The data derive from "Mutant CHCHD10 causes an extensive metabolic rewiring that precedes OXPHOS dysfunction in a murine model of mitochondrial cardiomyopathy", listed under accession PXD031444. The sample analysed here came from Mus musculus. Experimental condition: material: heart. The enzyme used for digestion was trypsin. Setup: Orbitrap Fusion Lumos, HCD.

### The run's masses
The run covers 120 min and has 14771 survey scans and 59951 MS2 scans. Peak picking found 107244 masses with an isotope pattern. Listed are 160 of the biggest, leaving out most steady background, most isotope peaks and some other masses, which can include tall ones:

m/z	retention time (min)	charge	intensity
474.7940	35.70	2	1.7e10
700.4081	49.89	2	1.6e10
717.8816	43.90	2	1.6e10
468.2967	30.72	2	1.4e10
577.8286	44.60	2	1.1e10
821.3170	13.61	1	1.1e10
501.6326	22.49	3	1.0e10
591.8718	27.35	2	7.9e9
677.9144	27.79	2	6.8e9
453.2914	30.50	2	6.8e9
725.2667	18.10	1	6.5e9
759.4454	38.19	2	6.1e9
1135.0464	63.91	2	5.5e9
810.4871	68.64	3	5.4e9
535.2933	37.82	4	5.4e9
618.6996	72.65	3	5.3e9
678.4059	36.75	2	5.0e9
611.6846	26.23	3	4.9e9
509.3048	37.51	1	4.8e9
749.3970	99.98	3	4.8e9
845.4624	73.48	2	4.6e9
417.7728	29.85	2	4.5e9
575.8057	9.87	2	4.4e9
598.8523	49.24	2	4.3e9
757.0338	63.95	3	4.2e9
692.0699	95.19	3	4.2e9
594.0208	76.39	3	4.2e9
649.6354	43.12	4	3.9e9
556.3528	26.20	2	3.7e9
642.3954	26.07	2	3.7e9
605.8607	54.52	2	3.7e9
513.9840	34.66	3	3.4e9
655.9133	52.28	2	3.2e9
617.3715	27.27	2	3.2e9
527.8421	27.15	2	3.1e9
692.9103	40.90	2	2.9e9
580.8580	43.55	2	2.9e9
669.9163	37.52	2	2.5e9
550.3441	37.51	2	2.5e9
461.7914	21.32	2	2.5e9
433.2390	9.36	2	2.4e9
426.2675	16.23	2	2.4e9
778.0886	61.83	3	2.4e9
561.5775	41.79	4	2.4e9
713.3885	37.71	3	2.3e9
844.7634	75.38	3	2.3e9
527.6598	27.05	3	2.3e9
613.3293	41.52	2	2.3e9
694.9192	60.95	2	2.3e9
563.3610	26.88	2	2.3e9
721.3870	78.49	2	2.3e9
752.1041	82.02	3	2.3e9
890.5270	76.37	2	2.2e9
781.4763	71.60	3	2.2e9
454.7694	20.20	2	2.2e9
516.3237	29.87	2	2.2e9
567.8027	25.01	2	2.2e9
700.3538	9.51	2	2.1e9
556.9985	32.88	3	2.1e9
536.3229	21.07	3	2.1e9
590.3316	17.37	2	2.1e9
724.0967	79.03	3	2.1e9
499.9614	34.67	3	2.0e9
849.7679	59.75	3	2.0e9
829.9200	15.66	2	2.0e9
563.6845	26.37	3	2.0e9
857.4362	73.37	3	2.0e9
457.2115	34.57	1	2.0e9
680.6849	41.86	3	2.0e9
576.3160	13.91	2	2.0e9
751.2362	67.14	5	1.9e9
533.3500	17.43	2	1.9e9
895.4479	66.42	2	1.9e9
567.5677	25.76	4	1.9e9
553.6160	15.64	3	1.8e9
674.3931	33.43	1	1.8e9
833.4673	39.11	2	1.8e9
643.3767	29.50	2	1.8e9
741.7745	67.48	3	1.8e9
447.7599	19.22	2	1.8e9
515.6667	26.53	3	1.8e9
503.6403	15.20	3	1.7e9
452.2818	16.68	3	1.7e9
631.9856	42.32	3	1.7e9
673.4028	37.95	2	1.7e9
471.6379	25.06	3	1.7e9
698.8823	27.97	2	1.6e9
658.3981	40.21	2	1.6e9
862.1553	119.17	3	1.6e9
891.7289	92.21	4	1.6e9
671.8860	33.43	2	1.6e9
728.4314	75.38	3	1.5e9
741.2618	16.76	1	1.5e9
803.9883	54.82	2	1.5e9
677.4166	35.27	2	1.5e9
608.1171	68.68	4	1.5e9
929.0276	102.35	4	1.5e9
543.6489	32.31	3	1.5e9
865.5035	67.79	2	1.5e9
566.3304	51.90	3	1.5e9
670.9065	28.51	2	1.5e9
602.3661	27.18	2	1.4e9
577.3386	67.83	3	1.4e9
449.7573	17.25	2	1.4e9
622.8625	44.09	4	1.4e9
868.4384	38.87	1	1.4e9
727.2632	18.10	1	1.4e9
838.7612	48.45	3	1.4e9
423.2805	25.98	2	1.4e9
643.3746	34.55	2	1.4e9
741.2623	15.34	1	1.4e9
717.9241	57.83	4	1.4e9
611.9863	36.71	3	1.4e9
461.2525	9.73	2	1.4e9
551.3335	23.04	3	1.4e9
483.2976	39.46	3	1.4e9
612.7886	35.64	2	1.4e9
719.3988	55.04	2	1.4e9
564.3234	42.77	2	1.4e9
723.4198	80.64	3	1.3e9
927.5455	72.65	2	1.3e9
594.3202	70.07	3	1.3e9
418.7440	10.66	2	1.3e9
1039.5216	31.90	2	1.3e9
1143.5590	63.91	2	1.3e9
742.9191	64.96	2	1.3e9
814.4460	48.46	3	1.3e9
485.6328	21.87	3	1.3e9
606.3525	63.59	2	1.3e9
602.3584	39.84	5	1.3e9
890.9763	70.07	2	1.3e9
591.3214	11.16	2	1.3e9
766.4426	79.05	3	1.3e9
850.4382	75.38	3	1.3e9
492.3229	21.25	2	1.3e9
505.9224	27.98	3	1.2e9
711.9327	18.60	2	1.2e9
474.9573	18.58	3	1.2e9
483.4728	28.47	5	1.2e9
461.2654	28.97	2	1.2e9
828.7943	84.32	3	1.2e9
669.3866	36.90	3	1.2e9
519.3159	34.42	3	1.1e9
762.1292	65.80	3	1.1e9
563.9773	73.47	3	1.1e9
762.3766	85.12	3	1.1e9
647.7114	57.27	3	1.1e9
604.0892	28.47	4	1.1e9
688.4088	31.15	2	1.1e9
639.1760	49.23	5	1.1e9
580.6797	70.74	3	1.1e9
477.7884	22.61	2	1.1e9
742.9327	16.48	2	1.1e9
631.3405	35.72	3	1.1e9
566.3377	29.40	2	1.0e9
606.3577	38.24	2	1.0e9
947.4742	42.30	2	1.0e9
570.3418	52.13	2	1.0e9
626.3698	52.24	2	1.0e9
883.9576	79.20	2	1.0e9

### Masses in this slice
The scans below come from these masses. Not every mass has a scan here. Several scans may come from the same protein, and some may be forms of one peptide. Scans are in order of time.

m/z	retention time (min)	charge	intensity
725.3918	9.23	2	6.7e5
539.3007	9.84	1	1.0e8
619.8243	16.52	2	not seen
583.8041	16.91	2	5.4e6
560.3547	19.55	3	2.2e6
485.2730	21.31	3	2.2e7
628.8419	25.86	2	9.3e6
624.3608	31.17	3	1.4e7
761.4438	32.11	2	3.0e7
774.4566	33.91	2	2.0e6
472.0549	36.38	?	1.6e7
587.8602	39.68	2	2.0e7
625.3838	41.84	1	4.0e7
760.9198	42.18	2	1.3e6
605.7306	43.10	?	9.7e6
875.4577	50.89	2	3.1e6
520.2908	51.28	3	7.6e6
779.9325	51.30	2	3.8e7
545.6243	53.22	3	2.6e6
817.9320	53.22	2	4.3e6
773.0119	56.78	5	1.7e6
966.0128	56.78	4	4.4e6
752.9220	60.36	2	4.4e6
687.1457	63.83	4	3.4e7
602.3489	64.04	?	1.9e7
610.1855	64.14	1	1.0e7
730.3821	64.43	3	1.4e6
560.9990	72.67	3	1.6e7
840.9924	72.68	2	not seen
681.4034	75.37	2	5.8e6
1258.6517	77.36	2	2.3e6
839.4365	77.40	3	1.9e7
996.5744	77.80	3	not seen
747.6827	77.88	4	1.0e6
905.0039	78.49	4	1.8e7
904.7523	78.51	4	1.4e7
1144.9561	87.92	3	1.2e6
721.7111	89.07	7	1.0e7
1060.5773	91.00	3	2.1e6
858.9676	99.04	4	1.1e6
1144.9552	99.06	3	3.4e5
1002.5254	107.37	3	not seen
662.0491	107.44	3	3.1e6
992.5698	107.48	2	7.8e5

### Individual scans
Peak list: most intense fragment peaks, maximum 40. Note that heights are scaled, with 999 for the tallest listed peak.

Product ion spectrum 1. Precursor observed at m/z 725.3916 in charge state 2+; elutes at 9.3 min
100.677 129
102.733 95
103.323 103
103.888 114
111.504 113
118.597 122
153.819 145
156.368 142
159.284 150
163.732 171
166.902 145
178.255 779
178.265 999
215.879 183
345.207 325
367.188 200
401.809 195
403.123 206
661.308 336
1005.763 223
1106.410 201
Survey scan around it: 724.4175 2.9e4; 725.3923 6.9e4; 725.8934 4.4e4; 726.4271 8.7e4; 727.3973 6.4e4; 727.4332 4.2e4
Sequences that fit: no peptide assigned

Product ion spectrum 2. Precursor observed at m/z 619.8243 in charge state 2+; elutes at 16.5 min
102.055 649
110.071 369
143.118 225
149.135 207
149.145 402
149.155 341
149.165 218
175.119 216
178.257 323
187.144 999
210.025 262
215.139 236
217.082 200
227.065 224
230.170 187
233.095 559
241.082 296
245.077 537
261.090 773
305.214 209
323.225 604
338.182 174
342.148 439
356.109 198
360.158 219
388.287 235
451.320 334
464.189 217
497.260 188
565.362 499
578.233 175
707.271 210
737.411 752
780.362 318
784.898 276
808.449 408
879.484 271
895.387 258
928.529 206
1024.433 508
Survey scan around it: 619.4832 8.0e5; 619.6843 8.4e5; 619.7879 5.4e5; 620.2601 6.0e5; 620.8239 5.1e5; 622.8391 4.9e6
Sequences that fit: {"EMVAAGDNK(+304.21)": 0.99}
Peak labels: 102.055 -> a1, 233.095 -> a2, 261.090 -> b2, 305.214 -> whole tag, 342.148 -> b3-18, 360.158 -> b3, 451.320 -> y1, 565.362 -> y2, 737.411 -> y4, 808.449 -> y5, 879.484 -> y6

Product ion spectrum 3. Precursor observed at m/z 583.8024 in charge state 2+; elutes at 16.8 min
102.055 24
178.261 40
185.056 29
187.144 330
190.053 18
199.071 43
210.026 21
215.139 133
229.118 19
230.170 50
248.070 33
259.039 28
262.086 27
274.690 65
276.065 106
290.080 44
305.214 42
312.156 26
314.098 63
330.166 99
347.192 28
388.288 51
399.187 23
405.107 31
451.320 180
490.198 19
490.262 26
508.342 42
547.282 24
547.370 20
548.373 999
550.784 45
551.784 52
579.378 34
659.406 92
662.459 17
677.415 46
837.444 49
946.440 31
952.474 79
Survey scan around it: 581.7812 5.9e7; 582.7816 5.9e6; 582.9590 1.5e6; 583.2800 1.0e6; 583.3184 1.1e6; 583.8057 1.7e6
Sequences that fit: {"TLDC(+57.02)EPK(+304.21)": 0.90}
Peak labels: 102.055 -> Imm-E, 187.144 -> a2, 215.139 -> b2, 229.118 -> int LD, 248.070 -> int DC(+57.02)-28, 262.086 -> int C(+57.02)E-28, 276.065 -> int DC(+57.02), 290.080 -> int C(+57.02)E, 305.214 -> whole tag, 312.156 -> b3-18, 330.166 -> b3, 405.107 -> int DC(+57.02)E, 451.320 -> y1, 490.198 -> b4, 548.373 -> y2, 659.406 -> y3-18, 677.415 -> y3, 837.444 -> y4, 952.474 -> y5

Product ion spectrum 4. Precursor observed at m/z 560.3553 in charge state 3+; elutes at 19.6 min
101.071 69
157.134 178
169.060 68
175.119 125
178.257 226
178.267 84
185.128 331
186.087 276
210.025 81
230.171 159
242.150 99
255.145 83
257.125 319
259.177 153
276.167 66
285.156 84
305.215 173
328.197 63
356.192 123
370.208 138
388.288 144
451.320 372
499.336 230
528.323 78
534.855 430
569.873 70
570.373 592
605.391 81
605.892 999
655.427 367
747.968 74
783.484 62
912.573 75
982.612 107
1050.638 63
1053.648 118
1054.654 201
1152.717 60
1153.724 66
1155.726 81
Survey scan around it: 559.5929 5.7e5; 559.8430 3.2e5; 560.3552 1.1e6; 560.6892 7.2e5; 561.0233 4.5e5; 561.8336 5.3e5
Sequences that fit: {"IAGQVAAANK(+304.21)K(+304.21)": 0.99}
Peak labels: 101.071 -> Imm-Q, 157.134 -> a2, 185.128 -> b2, 186.087 -> int GQ, 242.150 -> b3, 257.125 -> int AGQ, 285.156 -> int GQV, 305.215 -> whole tag, 356.192 -> int AGQV, 370.208 -> b4, 451.320 -> y1, 499.336 -> y3^2, 534.855 -> y4^2, 570.373 -> y5^2, 605.892 -> y6^2, 655.427 -> y7^2, 747.968 -> y9^2, 783.484 -> y10^2

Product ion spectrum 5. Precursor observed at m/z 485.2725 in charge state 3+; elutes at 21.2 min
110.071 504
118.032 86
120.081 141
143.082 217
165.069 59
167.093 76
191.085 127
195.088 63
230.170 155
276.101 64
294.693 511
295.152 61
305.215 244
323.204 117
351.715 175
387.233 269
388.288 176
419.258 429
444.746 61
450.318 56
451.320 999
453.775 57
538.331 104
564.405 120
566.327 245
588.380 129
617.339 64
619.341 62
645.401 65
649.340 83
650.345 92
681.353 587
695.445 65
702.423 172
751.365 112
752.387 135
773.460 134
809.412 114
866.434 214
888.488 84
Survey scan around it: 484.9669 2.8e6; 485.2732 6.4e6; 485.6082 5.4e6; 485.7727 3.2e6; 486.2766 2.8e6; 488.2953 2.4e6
Sequences that fit: {"(+304.21)-NFN(+0.98)AGGHK(+304.21)": 0.99}
Peak labels: 110.071 -> Imm-H, 120.081 -> Imm-F, 167.093 -> int GH-28, 195.088 -> int GH, 294.693 -> y2^2, 305.215 -> whole tag, 323.204 -> y3^2, 351.715 -> y4^2, 387.233 -> y5^2, 419.258 -> b1, 444.746 -> y6^2, 451.320 -> y1, 538.331 -> a2, 566.327 -> b2, 588.380 -> y2, 645.401 -> y3, 681.353 -> b3, 702.423 -> y4, 752.387 -> b4, 773.460 -> y5, 809.412 -> b5, 866.434 -> b6, 888.488 -> y6

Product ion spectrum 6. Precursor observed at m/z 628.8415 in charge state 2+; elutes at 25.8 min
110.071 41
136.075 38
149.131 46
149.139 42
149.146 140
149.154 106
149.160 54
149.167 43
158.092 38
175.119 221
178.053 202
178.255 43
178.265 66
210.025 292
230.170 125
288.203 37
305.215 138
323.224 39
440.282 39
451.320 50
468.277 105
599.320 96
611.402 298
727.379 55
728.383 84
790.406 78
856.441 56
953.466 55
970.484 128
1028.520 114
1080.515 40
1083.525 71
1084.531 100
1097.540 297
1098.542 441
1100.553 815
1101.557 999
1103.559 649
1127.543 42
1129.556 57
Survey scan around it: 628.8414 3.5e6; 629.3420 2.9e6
Sequences that fit: {"(+304.21)-YMQQNIR": 0.90}
Peak labels: 136.075 -> Imm-Y, 158.092 -> y1-17, 175.119 -> y1, 288.203 -> y2, 305.215 -> whole tag, 440.282 -> a1, 468.277 -> b1, 599.320 -> b2, 727.379 -> b3

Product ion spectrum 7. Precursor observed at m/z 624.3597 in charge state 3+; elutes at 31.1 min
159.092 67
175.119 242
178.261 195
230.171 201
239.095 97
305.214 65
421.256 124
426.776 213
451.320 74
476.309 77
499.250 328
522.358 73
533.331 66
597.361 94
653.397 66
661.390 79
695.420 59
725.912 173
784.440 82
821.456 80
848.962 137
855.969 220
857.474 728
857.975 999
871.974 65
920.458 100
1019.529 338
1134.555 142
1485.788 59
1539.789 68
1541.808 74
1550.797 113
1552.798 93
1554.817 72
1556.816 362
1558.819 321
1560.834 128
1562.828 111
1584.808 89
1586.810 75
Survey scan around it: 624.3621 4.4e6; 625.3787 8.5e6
Sequences that fit: {"(+304.21)-K(+304.21)DVNQQEFVR": 0.99}
Peak labels: 175.119 -> y1, 305.214 -> whole tag, 421.256 -> y3, 426.776 -> b2^2, 476.309 -> b3^2, 533.331 -> b4^2, 597.361 -> b5^2, 661.390 -> b6^2, 725.912 -> b7^2, 920.458 -> y7, 1019.529 -> y8, 1134.555 -> y9

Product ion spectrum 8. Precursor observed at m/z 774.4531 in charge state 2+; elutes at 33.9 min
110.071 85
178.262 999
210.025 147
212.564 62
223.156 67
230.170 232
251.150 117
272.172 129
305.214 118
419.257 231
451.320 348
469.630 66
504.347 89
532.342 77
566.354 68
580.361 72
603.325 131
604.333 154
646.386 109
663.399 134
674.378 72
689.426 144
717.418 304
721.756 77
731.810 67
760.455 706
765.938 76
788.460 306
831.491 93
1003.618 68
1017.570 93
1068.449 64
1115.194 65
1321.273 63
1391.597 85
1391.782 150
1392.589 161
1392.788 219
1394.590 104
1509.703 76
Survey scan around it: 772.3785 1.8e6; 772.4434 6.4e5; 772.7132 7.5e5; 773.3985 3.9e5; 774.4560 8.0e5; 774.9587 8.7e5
Sequences that fit: {"(+304.21)-NLGGAAPPDK(+304.21)": 0.99}
Peak labels: 305.214 -> whole tag, 419.257 -> b1, 451.320 -> y1, 504.347 -> a2, 532.342 -> b2, 566.354 -> y2, 646.386 -> b4, 663.399 -> y3, 689.426 -> a5, 717.418 -> b5, 760.455 -> y4, 765.938 -> precursor-17^2, 788.460 -> b6, 831.491 -> y5

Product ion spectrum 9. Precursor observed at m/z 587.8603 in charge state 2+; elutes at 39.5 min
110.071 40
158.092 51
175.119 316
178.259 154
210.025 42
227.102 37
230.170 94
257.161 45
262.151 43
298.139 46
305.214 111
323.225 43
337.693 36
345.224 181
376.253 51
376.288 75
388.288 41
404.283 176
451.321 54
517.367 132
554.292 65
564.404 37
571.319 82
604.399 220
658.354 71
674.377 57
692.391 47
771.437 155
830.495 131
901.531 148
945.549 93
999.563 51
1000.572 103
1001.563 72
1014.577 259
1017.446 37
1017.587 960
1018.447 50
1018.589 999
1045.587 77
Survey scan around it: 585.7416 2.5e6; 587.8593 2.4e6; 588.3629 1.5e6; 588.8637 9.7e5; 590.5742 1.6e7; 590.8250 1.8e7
Sequences that fit: {"(+304.21)-VLSPEAVR": 0.99}
Peak labels: 158.092 -> y1-17, 175.119 -> y1, 257.161 -> y2-17, 298.139 -> int PEA, 305.214 -> whole tag, 345.224 -> y3, 376.288 -> a1, 404.283 -> b1, 517.367 -> b2, 554.292 -> y5-17, 571.319 -> y5, 604.399 -> b3, 658.354 -> y6, 771.437 -> y7, 830.495 -> b5, 901.531 -> b6

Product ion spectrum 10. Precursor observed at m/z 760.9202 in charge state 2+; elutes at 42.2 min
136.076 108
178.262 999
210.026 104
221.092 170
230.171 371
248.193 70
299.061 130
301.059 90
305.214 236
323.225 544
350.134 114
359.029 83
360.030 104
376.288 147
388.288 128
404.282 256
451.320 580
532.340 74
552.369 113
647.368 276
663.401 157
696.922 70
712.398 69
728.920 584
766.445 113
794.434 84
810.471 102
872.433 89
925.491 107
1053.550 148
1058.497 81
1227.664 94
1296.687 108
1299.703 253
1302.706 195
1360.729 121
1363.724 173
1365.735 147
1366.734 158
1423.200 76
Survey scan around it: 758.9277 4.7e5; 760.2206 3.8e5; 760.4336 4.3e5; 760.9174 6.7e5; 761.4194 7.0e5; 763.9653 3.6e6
Sequences that fit: {"(+304.21)-VQDFM(+15.99)EK(+304.21)": 0.98}
Peak labels: 305.214 -> whole tag, 376.288 -> a1, 404.282 -> b1, 451.320 -> y1, 532.340 -> b2, 647.368 -> b3, 663.401 -> y3-64, 728.920 -> precursor-64^2, 766.445 -> a4, 794.434 -> b4, 810.471 -> y4-64, 925.491 -> y5-64, 1053.550 -> y6-64

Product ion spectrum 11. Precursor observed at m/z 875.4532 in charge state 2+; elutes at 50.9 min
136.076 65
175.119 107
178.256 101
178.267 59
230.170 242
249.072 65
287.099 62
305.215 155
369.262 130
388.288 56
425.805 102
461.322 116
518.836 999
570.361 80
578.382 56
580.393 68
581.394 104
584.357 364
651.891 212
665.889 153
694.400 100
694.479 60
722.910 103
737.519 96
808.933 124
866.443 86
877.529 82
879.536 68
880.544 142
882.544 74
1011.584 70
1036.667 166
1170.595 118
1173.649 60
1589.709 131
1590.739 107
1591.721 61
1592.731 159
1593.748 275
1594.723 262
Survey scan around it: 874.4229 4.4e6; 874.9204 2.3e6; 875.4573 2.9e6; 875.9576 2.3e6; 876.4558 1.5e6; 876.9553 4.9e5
Sequences that fit: {"(+304.21)-K(+304.21)LADMYGGGDD": 0.99}
Peak labels: 136.076 -> Imm-Y, 249.072 -> y2, 287.099 -> int GGGD, 305.215 -> whole tag, 584.357 -> b5^2, 665.889 -> b6^2, 694.400 -> b7^2, 722.910 -> b8^2, 737.519 -> b1, 808.933 -> b10^2, 866.443 -> precursor-18^2, 1036.667 -> b4

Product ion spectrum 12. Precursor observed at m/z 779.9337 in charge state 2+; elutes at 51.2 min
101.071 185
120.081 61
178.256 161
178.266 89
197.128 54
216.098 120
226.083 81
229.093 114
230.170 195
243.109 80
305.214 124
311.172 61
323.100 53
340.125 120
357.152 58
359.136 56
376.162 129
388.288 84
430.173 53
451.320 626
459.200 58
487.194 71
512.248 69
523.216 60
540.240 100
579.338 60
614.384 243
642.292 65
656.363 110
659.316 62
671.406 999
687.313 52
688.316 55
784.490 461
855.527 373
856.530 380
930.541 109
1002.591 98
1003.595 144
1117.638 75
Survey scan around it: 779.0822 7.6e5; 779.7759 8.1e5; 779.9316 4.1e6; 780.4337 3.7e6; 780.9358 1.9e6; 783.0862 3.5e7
Sequences that fit: {"LSQNNFALGYK(+304.21)": 0.99}
Peak labels: 101.071 -> Imm-Q, 120.081 -> Imm-F, 216.098 -> int SQ, 229.093 -> int NN, 243.109 -> int QN, 305.214 -> whole tag, 311.172 -> b3-18, 357.152 -> int QNN, 376.162 -> int NNF, 451.320 -> y1, 540.240 -> b5-17, 614.384 -> y2, 671.406 -> y3, 687.313 -> b6-17, 784.490 -> y4, 855.527 -> y5, 856.530 -> y5 isotope, 1002.591 -> y6

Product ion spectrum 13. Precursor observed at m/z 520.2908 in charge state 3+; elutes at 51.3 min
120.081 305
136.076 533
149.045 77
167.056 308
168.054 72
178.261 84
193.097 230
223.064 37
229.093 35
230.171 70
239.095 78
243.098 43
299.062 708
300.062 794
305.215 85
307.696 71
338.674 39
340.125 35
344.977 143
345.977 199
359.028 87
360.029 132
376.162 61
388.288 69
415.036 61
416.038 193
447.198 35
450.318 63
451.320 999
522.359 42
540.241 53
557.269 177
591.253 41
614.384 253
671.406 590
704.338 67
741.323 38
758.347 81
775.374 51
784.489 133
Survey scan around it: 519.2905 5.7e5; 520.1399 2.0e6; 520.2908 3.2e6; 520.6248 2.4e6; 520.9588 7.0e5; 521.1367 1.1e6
Same neutral mass as scan 12, at another charge and at about the same time. Shared peaks include scan 12's y1, y2, y3 and y4.
Sequences that fit: {"LSQNNFALGYK(+304.21)": 0.99}
Peak labels: 120.081 -> Imm-F, 136.076 -> Imm-Y, 229.093 -> int NN, 305.215 -> whole tag, 307.696 -> y2^2, 376.162 -> int NNF, 447.198 -> int NNFA, 451.320 -> y1, 540.241 -> b5-17, 557.269 -> b5, 614.384 -> y2, 671.406 -> y3, 704.338 -> b6, 758.347 -> b7-17, 775.374 -> b7, 784.489 -> y4

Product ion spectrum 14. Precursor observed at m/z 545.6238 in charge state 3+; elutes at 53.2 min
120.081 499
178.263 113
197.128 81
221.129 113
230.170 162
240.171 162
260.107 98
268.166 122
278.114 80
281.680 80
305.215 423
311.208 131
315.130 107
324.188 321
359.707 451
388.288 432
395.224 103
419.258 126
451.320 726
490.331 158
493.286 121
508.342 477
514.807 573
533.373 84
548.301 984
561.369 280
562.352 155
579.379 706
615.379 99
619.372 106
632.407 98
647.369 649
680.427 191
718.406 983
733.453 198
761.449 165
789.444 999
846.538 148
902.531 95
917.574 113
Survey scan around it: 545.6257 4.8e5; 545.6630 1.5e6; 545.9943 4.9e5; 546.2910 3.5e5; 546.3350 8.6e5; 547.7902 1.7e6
Sequences that fit: {"VC(+57.02)NYGLTFTQK(+304.21)": 0.85, "other": 0.15}
Peak labels: 120.081 -> Imm-F, 260.107 -> b2, 281.680 -> y2-17^2, 305.215 -> whole tag, 451.320 -> y1, 561.369 -> y2-18, 562.352 -> y2-17, 579.379 -> y2, 680.427 -> y3

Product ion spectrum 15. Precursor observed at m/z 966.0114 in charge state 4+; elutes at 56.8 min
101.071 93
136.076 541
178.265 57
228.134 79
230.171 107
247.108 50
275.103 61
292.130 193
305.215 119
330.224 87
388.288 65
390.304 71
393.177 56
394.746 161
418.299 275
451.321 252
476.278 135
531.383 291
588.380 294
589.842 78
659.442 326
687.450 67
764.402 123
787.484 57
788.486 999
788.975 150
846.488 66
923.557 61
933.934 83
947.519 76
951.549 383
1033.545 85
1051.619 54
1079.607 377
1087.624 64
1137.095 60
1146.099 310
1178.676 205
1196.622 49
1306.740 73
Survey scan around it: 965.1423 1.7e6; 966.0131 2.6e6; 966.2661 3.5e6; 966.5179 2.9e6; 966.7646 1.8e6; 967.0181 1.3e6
Sequences that fit: {"(+304.21)-ILQEYQVQYTPQGDSDDGK(+304.21)GNQTVHK(+304.21)": 0.85, "(+304.21)-ILQEYQVQYTPQGDSDDGK(+304.21)GNTQVHK(+304.21)": 0.15}
These differ by one swap of neighbours.
Peak labels, assuming the first: 101.071 -> Imm-Q, 136.076 -> Imm-Y, 228.134 -> int QV, 292.130 -> int YQ, 305.215 -> whole tag, 390.304 -> a1, 393.177 -> int QYT, 418.299 -> b1, 451.321 -> y1, 531.383 -> b2, 588.380 -> y2, 659.442 -> b3, 687.450 -> y3, 764.402 -> y16^3, 788.486 -> b4, 788.975 -> y9^2, 846.488 -> y10^2, 923.557 -> a5, 947.519 -> y12^2, 951.549 -> b5, 1033.545 -> y14^2, 1051.619 -> a6, 1079.607 -> b6, 1087.624 -> y7, 1137.095 -> y16-18^2, 1146.099 -> y16^2, 1178.676 -> b7, 1196.622 -> y17^2, 1306.740 -> b8

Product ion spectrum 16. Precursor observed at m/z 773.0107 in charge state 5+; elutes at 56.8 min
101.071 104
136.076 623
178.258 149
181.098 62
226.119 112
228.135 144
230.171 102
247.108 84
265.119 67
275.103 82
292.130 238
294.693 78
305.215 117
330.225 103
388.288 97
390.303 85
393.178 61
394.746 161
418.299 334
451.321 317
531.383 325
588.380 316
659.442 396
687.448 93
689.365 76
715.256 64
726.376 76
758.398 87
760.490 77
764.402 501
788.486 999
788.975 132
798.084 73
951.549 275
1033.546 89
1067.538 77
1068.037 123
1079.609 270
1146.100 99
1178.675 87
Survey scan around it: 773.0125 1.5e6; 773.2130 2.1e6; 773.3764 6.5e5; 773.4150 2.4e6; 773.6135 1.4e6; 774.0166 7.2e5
Same neutral mass as scan 15, at another charge and at about the same time. Shared peaks include scan 15's b7, y1, y2, y3, y9^2, y14^2, y16^2 and y16^3.
Sequences that fit: {"(+304.21)-ILQEYQVQYTPQGDSDDGK(+304.21)GNQTVHK(+304.21)": 0.85, "(+304.21)-ILQEYQVQYTPQGDSDDGK(+304.21)GNTQVHK(+304.21)": 0.15}
These differ by one swap of neighbours.
Peak labels, assuming the first: 101.071 -> Imm-Q, 136.076 -> Imm-Y, 226.119 -> int PQ, 228.135 -> int QV, 247.108 -> int YT-18, 265.119 -> int YT, 292.130 -> int YQ, 294.693 -> y2^2, 305.215 -> whole tag, 390.303 -> a1, 393.178 -> int QYT, 418.299 -> b1, 451.321 -> y1, 531.383 -> b2, 588.380 -> y2, 659.442 -> b3, 687.448 -> y3, 689.365 -> y14^3, 760.490 -> a4, 764.402 -> y16^3, 788.486 -> b4, 788.975 -> y9^2, 798.084 -> y17^3, 951.549 -> b5, 1033.546 -> y14^2, 1079.609 -> b6, 1146.100 -> y16^2, 1178.675 -> b7

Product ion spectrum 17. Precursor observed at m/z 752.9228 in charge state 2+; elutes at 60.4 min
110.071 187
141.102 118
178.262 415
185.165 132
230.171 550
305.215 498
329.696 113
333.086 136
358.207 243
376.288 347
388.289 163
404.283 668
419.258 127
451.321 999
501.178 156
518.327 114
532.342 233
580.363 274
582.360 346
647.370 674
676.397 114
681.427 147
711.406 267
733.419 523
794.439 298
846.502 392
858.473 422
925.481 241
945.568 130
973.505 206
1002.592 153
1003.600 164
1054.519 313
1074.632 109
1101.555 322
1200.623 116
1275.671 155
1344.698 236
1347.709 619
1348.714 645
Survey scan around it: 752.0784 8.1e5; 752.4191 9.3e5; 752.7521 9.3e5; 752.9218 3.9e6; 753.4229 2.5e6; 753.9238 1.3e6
Against scan 10, the neutral mass is about 15.99 Da lighter. Shared peaks include scan 10's b1, b2, b3, b4 and y1.
Sequences that fit: {"(+304.21)-VQDFMEK(+304.21)": 0.99}
Peak labels: 305.215 -> whole tag, 376.288 -> a1, 404.283 -> b1, 451.321 -> y1, 532.342 -> b2, 580.363 -> y2, 647.370 -> b3, 711.406 -> y3, 794.439 -> b4, 858.473 -> y4, 925.481 -> b5, 973.505 -> y5, 1054.519 -> b6, 1101.555 -> y6

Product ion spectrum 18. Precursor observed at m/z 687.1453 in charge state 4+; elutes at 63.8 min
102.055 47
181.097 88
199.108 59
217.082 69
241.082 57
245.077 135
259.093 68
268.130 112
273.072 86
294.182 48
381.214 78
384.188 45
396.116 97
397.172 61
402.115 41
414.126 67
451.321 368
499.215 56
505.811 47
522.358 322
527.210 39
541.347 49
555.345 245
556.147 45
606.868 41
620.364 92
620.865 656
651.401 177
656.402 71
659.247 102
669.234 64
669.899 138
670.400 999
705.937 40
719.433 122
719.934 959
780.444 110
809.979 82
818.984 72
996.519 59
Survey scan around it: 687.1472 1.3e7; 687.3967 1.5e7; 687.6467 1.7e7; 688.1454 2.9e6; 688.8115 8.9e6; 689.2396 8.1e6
Sequences that fit: {"(+304.21)-K(+304.21)GESVMVVPTLSEEEAK(+304.21)": 0.99}
Peak labels: 102.055 -> Imm-E, 181.097 -> int PT-18, 199.108 -> int PT, 217.082 -> int ES, 241.082 -> int EE-18, 259.093 -> int EE, 451.321 -> y1, 505.811 -> b4^2, 522.358 -> y2, 555.345 -> b5^2, 620.865 -> b6^2, 651.401 -> y3, 670.400 -> b7^2, 719.934 -> b8^2, 780.444 -> y4, 809.979 -> b10-18^2, 818.984 -> b10^2, 996.519 -> y6

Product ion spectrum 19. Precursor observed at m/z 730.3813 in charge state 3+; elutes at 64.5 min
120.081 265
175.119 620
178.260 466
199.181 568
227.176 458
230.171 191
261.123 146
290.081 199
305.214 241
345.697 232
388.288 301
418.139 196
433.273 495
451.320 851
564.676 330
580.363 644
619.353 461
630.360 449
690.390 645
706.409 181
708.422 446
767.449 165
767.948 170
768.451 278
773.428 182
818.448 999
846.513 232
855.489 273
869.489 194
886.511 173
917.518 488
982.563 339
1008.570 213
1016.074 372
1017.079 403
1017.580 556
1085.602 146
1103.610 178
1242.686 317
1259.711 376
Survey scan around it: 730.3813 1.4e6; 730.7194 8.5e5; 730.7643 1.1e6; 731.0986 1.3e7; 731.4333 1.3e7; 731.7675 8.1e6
Sequences that fit: {"(+304.21)-QWAQVC(+57.02)EQFQEK(+304.21)": 0.99}
Peak labels: 120.081 -> Imm-F, 305.214 -> whole tag, 418.139 -> int C(+57.02)EQ, 433.273 -> b1, 451.320 -> y1, 580.363 -> y2, 619.353 -> b2, 690.390 -> b3, 708.422 -> y3, 818.448 -> b4, 855.489 -> y4, 917.518 -> b5

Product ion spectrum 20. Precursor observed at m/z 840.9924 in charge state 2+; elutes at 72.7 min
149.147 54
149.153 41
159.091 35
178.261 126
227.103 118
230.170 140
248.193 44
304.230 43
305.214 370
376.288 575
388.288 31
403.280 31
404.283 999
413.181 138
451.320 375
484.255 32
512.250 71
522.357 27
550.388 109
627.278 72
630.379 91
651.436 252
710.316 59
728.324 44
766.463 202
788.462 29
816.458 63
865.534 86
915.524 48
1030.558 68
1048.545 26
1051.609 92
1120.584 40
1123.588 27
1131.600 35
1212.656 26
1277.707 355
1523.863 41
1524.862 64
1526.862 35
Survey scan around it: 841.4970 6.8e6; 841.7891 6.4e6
Sequences that fit: {"(+304.21)-VPEWVDTVK(+304.21)": 0.99}
Peak labels: 159.091 -> Imm-W, 227.103 -> int PE, 305.214 -> whole tag, 376.288 -> a1, 404.283 -> b1, 413.181 -> int PEW, 451.320 -> y1, 512.250 -> int PEWV, 550.388 -> y2, 627.278 -> int PEWVD, 630.379 -> b3, 651.436 -> y3, 728.324 -> int PEWVDT, 766.463 -> y4, 788.462 -> a4, 816.458 -> b4, 865.534 -> y5, 915.524 -> b5, 1030.558 -> b6, 1051.609 -> y6, 1131.600 -> b7, 1212.656 -> b8-18, 1277.707 -> y8

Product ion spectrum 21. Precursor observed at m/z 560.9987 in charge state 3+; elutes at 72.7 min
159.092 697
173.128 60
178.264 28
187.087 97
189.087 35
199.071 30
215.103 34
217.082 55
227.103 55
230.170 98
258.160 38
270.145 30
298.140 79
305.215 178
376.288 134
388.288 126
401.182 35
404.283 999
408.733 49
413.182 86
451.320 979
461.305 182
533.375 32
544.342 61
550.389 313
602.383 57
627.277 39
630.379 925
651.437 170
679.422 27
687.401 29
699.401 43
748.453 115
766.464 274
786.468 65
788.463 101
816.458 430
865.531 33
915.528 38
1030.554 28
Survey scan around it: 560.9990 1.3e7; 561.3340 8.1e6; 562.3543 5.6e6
The same neutral mass as scan 20, at another charge and at about the same time. Recurring here: that scan's b4, b5, b6, y1, y2, y3, y4 and y5.
Sequences that fit: {"(+304.21)-VPEWVDTVK(+304.21)": 0.99}
Peak labels: 159.092 -> Imm-W, 189.087 -> int DT-28, 199.071 -> int DT-18, 215.103 -> int VD, 217.082 -> int DT, 227.103 -> int PE, 305.215 -> whole tag, 376.288 -> a1, 401.182 -> int WVD, 404.283 -> b1, 413.182 -> int PEW, 451.320 -> y1, 550.389 -> y2, 602.383 -> a3, 627.277 -> int PEWVD, 630.379 -> b3, 651.437 -> y3, 748.453 -> y4-18, 766.464 -> y4, 788.463 -> a4, 816.458 -> b4, 865.531 -> y5, 915.528 -> b5, 1030.554 -> b6

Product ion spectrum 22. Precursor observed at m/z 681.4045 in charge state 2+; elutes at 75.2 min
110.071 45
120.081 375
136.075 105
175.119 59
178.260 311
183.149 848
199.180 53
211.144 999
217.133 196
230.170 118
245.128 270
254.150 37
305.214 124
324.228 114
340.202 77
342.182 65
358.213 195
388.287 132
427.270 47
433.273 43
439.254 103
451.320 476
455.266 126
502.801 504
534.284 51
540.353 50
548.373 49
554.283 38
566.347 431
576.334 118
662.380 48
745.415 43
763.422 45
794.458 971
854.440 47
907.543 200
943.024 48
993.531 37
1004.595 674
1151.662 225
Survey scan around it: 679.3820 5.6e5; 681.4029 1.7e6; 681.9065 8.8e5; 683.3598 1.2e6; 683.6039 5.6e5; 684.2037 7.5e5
Sequences that fit: {"LPFPIIDDK(+304.21)": 0.99}
Peak labels: 120.081 -> Imm-F, 183.149 -> a2, 211.144 -> b2, 217.133 -> int PF-28, 245.128 -> int PF, 305.214 -> whole tag, 324.228 -> int PII, 340.202 -> b3-18, 342.182 -> int PFP, 358.213 -> b3, 427.270 -> a4, 439.254 -> int PIID, 451.320 -> y1, 455.266 -> b4, 502.801 -> y6^2, 554.283 -> int PIIDD, 566.347 -> y2, 576.334 -> y7^2, 794.458 -> y4, 907.543 -> y5, 1004.595 -> y6, 1151.662 -> y7

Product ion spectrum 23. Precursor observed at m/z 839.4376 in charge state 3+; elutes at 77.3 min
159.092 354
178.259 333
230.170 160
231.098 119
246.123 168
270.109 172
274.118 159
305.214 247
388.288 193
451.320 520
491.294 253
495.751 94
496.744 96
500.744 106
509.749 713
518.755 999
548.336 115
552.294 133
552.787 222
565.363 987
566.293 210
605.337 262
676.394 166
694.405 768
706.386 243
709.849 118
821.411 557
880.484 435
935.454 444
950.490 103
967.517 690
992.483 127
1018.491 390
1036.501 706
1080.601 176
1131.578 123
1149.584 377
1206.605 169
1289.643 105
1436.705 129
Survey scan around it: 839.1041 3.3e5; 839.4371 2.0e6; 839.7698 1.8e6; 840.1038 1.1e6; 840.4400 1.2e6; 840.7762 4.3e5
Sequences that fit: {"(+304.21)-WNTDNTLGTEISWENK(+304.21)": 0.99}
Peak labels: 159.092 -> Imm-W, 231.098 -> int TE, 246.123 -> int SW-28, 274.118 -> int SW, 305.214 -> whole tag, 451.320 -> y1, 491.294 -> b1, 548.336 -> y2-17, 565.363 -> y2, 605.337 -> b2, 676.394 -> y3-18, 694.405 -> y3, 706.386 -> b3, 821.411 -> b4, 880.484 -> y4, 935.454 -> b5, 950.490 -> y5-17, 967.517 -> y5, 1018.491 -> b6-18, 1036.501 -> b6, 1080.601 -> y6, 1131.578 -> b7-18, 1149.584 -> b7, 1206.605 -> b8, 1289.643 -> b9-18, 1436.705 -> b10

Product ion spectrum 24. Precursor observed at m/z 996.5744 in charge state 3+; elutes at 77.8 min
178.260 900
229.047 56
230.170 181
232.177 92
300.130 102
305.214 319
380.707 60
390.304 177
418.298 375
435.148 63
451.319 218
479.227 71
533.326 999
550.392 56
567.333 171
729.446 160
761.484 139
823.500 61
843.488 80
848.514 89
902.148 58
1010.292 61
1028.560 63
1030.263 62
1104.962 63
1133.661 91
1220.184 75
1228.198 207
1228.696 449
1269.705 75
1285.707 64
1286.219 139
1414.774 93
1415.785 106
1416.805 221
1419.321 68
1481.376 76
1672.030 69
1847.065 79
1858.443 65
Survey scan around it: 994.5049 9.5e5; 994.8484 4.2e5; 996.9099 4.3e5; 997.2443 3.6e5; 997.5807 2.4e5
Sequences that fit: {"(+304.21)-IDPVNGQITTIAVLDRESPNVK(+304.21)": 0.99}
Peak labels: 300.130 -> int NGQ, 305.214 -> whole tag, 390.304 -> a1, 418.298 -> b1, 451.319 -> y1, 533.326 -> b2, 550.392 -> y2, 567.333 -> y7^2, 729.446 -> b4, 761.484 -> y4, 843.488 -> b5, 848.514 -> y5, 1028.560 -> b7, 1133.661 -> y7, 1228.198 -> y20^2, 1228.696 -> y20^2 isotope, 1285.707 -> y21^2, 1286.219 -> y21^2 isotope, 1847.065 -> y14

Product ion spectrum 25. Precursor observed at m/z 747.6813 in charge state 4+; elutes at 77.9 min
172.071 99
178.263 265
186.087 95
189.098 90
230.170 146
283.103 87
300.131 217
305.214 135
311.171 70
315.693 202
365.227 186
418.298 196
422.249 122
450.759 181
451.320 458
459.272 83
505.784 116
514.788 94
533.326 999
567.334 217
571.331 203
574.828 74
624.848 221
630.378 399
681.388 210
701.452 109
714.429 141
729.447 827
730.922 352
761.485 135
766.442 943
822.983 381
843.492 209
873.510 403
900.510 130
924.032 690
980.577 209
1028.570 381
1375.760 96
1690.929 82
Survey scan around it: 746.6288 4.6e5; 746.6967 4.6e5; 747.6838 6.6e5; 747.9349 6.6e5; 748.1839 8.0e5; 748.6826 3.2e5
The same neutral mass as scan 24, in a different charge state and at about the same time. Shared peaks include scan 24's b1, b2, b4, b5, b7, y1, y4 and y7^2.
Sequences that fit: {"(+304.21)-IDPVNGQITTIAVLDRESPNVK(+304.21)": 0.99}
Peak labels: 172.071 -> int NG, 186.087 -> int GQ, 300.131 -> int NGQ, 305.214 -> whole tag, 311.171 -> int PVN, 418.298 -> b1, 451.320 -> y1, 533.326 -> b2, 567.334 -> y7^2, 624.848 -> y8^2, 630.378 -> b3, 681.388 -> y9^2, 701.452 -> a4, 729.447 -> b4, 730.922 -> y10^2, 761.485 -> y4, 766.442 -> y11^2, 822.983 -> y12^2, 843.492 -> b5, 873.510 -> y13^2, 900.510 -> b6, 924.032 -> y14^2, 980.577 -> y15^2, 1028.570 -> b7

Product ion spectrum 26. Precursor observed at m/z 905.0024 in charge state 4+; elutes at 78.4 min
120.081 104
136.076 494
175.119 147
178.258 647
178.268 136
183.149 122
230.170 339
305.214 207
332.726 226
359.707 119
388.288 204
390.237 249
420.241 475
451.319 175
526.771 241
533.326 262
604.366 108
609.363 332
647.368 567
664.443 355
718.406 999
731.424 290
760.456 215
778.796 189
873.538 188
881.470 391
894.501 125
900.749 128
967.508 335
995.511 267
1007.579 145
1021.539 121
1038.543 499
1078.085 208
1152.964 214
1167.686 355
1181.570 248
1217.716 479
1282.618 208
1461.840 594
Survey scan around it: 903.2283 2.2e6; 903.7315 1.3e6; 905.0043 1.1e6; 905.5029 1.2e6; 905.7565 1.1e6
Sequences that fit: {"(+304.21)-DINAYNGETPTEK(+304.21)LPFPIIDDK(+304.21)GR isolated at M+1": 0.99}
Peak labels: 120.081 -> Imm-F, 136.076 -> Imm-Y, 175.119 -> y1, 305.214 -> whole tag, 332.726 -> y3^2, 390.237 -> y4^2, 420.241 -> b1, 533.326 -> b2, 609.363 -> y8^2, 647.368 -> b3, 664.443 -> y3, 718.406 -> b4, 731.424 -> y10^2, 760.456 -> int PTEK(+304.21), 778.796 -> y15^3, 873.538 -> int PTEK(+304.21)L, 881.470 -> b5, 894.501 -> y5, 995.511 -> b6, 1007.579 -> y6, 1021.539 -> b13^2, 1078.085 -> b14^2, 1167.686 -> y15^2, 1181.570 -> b8, 1217.716 -> y8, 1282.618 -> b9, 1461.840 -> y10

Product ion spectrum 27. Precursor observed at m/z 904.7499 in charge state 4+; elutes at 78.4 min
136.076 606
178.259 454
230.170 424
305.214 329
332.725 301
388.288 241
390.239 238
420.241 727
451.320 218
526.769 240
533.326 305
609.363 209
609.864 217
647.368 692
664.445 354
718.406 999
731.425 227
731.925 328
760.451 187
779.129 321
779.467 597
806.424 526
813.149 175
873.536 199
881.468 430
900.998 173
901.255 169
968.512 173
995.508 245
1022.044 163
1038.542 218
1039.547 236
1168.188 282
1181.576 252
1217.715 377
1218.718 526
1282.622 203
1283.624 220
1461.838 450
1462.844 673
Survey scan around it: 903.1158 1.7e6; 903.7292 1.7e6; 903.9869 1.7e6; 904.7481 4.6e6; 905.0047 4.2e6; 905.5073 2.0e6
Sequences that fit: {"(+304.21)-DINAYNGETPTEK(+304.21)LPFPIIDDK(+304.21)GR": 0.99}
Peak labels: 136.076 -> Imm-Y, 305.214 -> whole tag, 332.725 -> y3^2, 390.239 -> y4^2, 420.241 -> b1, 533.326 -> b2, 609.363 -> y8^2, 609.864 -> y8^2 isotope, 647.368 -> b3, 664.445 -> y3, 718.406 -> b4, 731.425 -> y10^2, 731.925 -> y10^2 isotope, 760.451 -> int PTEK(+304.21), 779.467 -> y4, 873.536 -> int PTEK(+304.21)L, 881.468 -> b5, 995.508 -> b6, 1181.576 -> b8, 1217.715 -> y8, 1218.718 -> y8 isotope, 1282.622 -> b9, 1283.624 -> b9 isotope, 1461.838 -> y10, 1462.844 -> y10 isotope

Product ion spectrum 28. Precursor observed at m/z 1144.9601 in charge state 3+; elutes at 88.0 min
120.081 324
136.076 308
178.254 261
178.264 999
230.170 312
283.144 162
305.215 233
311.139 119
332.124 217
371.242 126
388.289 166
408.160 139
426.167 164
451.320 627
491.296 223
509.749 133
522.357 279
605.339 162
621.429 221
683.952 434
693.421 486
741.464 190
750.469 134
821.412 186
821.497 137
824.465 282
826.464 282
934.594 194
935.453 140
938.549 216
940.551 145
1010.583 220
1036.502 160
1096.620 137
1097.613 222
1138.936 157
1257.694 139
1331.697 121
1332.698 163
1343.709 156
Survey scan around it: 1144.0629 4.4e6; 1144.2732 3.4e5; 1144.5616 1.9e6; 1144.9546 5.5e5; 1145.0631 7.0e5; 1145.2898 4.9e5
Sequences that fit: {"(+304.21)-WNTDNTLGTEISWENK(+304.21)LAEGLK(+304.21) isolated at M+1": 0.80, "(+304.21)-WNTDNTLGTEISWEN(+0.98)K(+304.21)LAEGLK(+304.21)": 0.15}
The extra dalton could be deamidation or an isotope peak.
Peak labels, assuming the first: 305.215 -> whole tag, 451.320 -> y1, 491.296 -> b1, 605.339 -> b2, 621.429 -> y3, 683.952 -> y7^2, 750.469 -> y4, 821.412 -> b4, 821.497 -> y5, 934.594 -> y6, 935.453 -> b5, 1036.502 -> b6, 1138.936 -> precursor-17^3, 1332.698 -> b18-18^2

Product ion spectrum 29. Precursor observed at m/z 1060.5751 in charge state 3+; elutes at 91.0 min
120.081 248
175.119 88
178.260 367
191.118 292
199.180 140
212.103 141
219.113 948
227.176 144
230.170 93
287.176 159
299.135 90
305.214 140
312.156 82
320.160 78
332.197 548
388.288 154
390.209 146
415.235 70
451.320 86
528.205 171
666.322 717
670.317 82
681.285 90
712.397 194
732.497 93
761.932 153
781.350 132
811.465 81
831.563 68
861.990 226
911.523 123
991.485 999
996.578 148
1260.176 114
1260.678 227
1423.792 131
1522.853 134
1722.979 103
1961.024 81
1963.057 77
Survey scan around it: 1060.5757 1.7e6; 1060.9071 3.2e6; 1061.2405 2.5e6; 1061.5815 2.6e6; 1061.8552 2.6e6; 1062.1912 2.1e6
Sequences that fit: {"FAILTDPNSNDGLVTVVK(+304.21)PIDFETNR": 0.99}
Peak labels: 120.081 -> Imm-F, 175.119 -> y1, 191.118 -> a2, 199.180 -> int IL-28, 212.103 -> int PN, 219.113 -> b2, 227.176 -> int IL, 299.135 -> int PNS, 305.214 -> whole tag, 332.197 -> b3, 390.209 -> y3, 528.205 -> int PNSND, 666.322 -> y5, 712.397 -> y9^2, 732.497 -> int TVVK(+304.21), 761.932 -> y10^2, 781.350 -> y6, 811.465 -> y11^2, 861.990 -> y12^2, 911.523 -> y13^2, 991.485 -> y8, 996.578 -> y15^2, 1260.176 -> y20^2, 1260.678 -> y20^2 isotope, 1423.792 -> y9, 1522.853 -> y10, 1722.979 -> y12

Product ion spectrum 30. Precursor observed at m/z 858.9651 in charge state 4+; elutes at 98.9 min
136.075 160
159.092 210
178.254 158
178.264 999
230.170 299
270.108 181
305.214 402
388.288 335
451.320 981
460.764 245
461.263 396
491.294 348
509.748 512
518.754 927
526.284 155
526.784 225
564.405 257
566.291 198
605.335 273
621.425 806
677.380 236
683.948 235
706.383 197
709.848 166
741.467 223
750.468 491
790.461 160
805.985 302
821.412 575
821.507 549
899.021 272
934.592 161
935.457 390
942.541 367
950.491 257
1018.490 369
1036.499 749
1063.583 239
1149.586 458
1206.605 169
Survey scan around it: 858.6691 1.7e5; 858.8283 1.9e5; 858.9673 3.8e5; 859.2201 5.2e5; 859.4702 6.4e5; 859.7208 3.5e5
Relative to scan 23, this peptide measures about 916.54 Da heavier. Recurring here: that scan's b2, b3, b4, b5, b6, b7, b8 and y1.
Sequences that fit: {"(+304.21)-WNTDNTLGTEISWEN(+0.98)K(+304.21)LAEGLK(+304.21)": 0.99}
Peak labels: 159.092 -> Imm-W, 305.214 -> whole tag, 451.320 -> y1, 491.294 -> b1, 564.405 -> y2, 605.335 -> b2, 621.425 -> y3, 677.380 -> int EN(+0.98)K(+304.21), 683.948 -> y7^2, 706.383 -> b3, 741.467 -> y8^2, 750.468 -> y4, 790.461 -> int EN(+0.98)K(+304.21)L, 805.985 -> y9^2, 821.412 -> b4, 821.507 -> y5, 899.021 -> y10^2, 934.592 -> y6, 935.457 -> b5, 942.541 -> y11^2, 1018.490 -> b6-18, 1036.499 -> b6, 1149.586 -> b7, 1206.605 -> b8

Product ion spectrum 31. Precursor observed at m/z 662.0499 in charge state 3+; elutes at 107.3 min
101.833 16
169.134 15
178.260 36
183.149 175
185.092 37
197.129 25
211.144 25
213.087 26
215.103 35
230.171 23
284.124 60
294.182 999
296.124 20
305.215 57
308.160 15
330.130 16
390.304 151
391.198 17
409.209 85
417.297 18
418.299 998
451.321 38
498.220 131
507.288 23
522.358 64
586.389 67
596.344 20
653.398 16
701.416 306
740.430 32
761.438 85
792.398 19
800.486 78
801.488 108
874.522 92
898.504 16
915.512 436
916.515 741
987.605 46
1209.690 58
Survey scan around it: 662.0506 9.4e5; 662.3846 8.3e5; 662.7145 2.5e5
Sequences that fit: {"(+304.21)-LVEDLIQESMAK(+304.21)": 0.99}
Peak labels: 305.215 -> whole tag, 390.304 -> a1, 418.299 -> b1, 451.321 -> y1, 522.358 -> y2, 653.398 -> y3, 740.430 -> y4, 761.438 -> b4, 874.522 -> b5, 987.605 -> b6

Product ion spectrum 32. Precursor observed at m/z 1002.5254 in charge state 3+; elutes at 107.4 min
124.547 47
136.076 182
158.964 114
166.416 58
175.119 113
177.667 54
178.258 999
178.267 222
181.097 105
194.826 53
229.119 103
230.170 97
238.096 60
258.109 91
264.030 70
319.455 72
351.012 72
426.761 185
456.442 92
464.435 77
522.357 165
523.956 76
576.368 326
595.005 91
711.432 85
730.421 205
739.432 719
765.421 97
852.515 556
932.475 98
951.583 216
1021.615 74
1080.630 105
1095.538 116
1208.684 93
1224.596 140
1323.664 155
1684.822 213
Sequences that fit: {"(+304.21)-GTLYIVEQIPTYVEYSDQTNVLR": 0.90}
Peak labels: 136.076 -> Imm-Y, 175.119 -> y1, 229.119 -> int VE, 258.109 -> int EQ, 576.368 -> b3, 711.432 -> a4, 730.421 -> y6, 739.432 -> b4, 852.515 -> b5, 932.475 -> y8, 951.583 -> b6, 1080.630 -> b7, 1095.538 -> y9, 1208.684 -> b8, 1224.596 -> y10, 1323.664 -> y11, 1684.822 -> y14

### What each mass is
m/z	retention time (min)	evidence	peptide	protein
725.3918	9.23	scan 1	unknown	-
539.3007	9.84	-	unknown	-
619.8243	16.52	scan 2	EMVAAGDNK(+304.21)	Gls
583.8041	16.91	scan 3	TLDC(+57.02)EPK(+304.21)	Glul
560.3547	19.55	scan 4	IAGQVAAANK(+304.21)K(+304.21)	Rps19
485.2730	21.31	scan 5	(+304.21)-NFN(+0.98)AGGHK(+304.21)	Vdac3
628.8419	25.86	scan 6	(+304.21)-YMQQNIR	Cdh2
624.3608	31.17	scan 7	(+304.21)-K(+304.21)DVNQQEFVR	Rps19
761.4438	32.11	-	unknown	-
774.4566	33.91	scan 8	(+304.21)-NLGGAAPPDK(+304.21)	Naalad2
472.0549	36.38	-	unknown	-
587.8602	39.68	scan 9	(+304.21)-VLSPEAVR	Gls
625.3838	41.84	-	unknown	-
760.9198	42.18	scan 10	(+304.21)-VQDFM(+15.99)EK(+304.21)	Plbd1
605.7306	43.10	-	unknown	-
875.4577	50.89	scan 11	(+304.21)-K(+304.21)LADMYGGGDD	Cdh2
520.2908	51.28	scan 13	LSQNNFALGYK(+304.21)	Vdac3
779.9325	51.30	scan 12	LSQNNFALGYK(+304.21)	Vdac3
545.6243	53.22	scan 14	VC(+57.02)NYGLTFTQK(+304.21)	Vdac3
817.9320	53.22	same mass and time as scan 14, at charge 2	VC(+57.02)NYGLTFTQK(+304.21)	Vdac3
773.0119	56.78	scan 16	(+304.21)-ILQEYQVQYTPQGDSDDGK(+304.21)GNQTVHK(+304.21)	Gls
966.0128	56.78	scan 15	(+304.21)-ILQEYQVQYTPQGDSDDGK(+304.21)GNQTVHK(+304.21)	Gls
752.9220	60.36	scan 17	(+304.21)-VQDFMEK(+304.21)	Plbd1
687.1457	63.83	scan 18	(+304.21)-K(+304.21)GESVMVVPTLSEEEAK(+304.21)	Prdx6
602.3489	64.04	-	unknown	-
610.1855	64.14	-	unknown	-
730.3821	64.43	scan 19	(+304.21)-QWAQVC(+57.02)EQFQEK(+304.21)	Dnajc28
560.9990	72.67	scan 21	(+304.21)-VPEWVDTVK(+304.21)	Rps19
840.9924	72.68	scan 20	(+304.21)-VPEWVDTVK(+304.21)	Rps19
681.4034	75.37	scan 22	LPFPIIDDK(+304.21)	Prdx6
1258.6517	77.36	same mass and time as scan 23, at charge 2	(+304.21)-WNTDNTLGTEISWENK(+304.21)	Vdac3
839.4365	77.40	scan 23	(+304.21)-WNTDNTLGTEISWENK(+304.21)	Vdac3
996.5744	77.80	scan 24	(+304.21)-IDPVNGQITTIAVLDRESPNVK(+304.21)	Cdh2
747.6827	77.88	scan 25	(+304.21)-IDPVNGQITTIAVLDRESPNVK(+304.21)	Cdh2
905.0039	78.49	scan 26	(+304.21)-DINAYNGETPTEK(+304.21)LPFPIIDDK(+304.21)GR isolated at M+1	Prdx6
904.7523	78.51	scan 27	(+304.21)-DINAYNGETPTEK(+304.21)LPFPIIDDK(+304.21)GR	Prdx6
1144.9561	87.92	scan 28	(+304.21)-WNTDNTLGTEISWENK(+304.21)LAEGLK(+304.21) isolated at M+1 (uncertain)	Vdac3
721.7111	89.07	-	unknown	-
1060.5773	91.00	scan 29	FAILTDPNSNDGLVTVVK(+304.21)PIDFETNR	Cdh2
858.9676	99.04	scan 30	(+304.21)-WNTDNTLGTEISWEN(+0.98)K(+304.21)LAEGLK(+304.21)	Vdac3
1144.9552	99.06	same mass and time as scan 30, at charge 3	(+304.21)-WNTDNTLGTEISWEN(+0.98)K(+304.21)LAEGLK(+304.21)	Vdac3
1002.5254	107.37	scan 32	(+304.21)-GTLYIVEQIPTYVEYSDQTNVLR	Plbd1
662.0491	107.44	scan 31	(+304.21)-LVEDLIQESMAK(+304.21)	Dnajc28
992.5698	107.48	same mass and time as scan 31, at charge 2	(+304.21)-LVEDLIQESMAK(+304.21)	Dnajc28

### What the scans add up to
- Scans 2, 9, 15 and 16: 3 peptides of Glutaminase kidney isoform, mitochondrial (Gls, D3Z7P3). These scans cover residues 127-135, 452-459 and 643-668 of its 674 residues.
- Scans 4, 7, 20 and 21: 3 peptides of Small ribosomal subunit protein eS19 (Rps19, Q9CZX8). These scans cover residues 7-16, 30-38 and 134-144 of its 145 residues.
- Scans 5, 12, 13, 14, 23, 28 and 30: 5 peptides of Non-selective voltage-gated ion channel VDAC3 (Vdac3, Q60931). These scans cover residues 64-96, 164-174 and 267-274 of its 283 residues.
- Scans 6, 11, 24, 25 and 29: 4 peptides of Cadherin-2 (Cdh2, P15116). These scans cover residues 431-456, 527-533, 546-567 and 896-906 of its 906 residues.
- Scans 10, 17 and 32: 2 peptides of Phospholipase B-like 1 (Plbd1, Q8VCI0). These scans cover residues 136-142 and 373-395 of its 550 residues.
- Scans 18, 22, 26 and 27: 3 peptides of Peroxiredoxin-6 (Prdx6, O08709). These scans cover residues 85-108 and 183-199 of its 224 residues.
- Scans 19 and 31: 2 peptides of DnaJ homolog subfamily C member 28 (Dnajc28, Q8VCE1). These scans cover residues 203-214 and 292-303 of its 385 residues.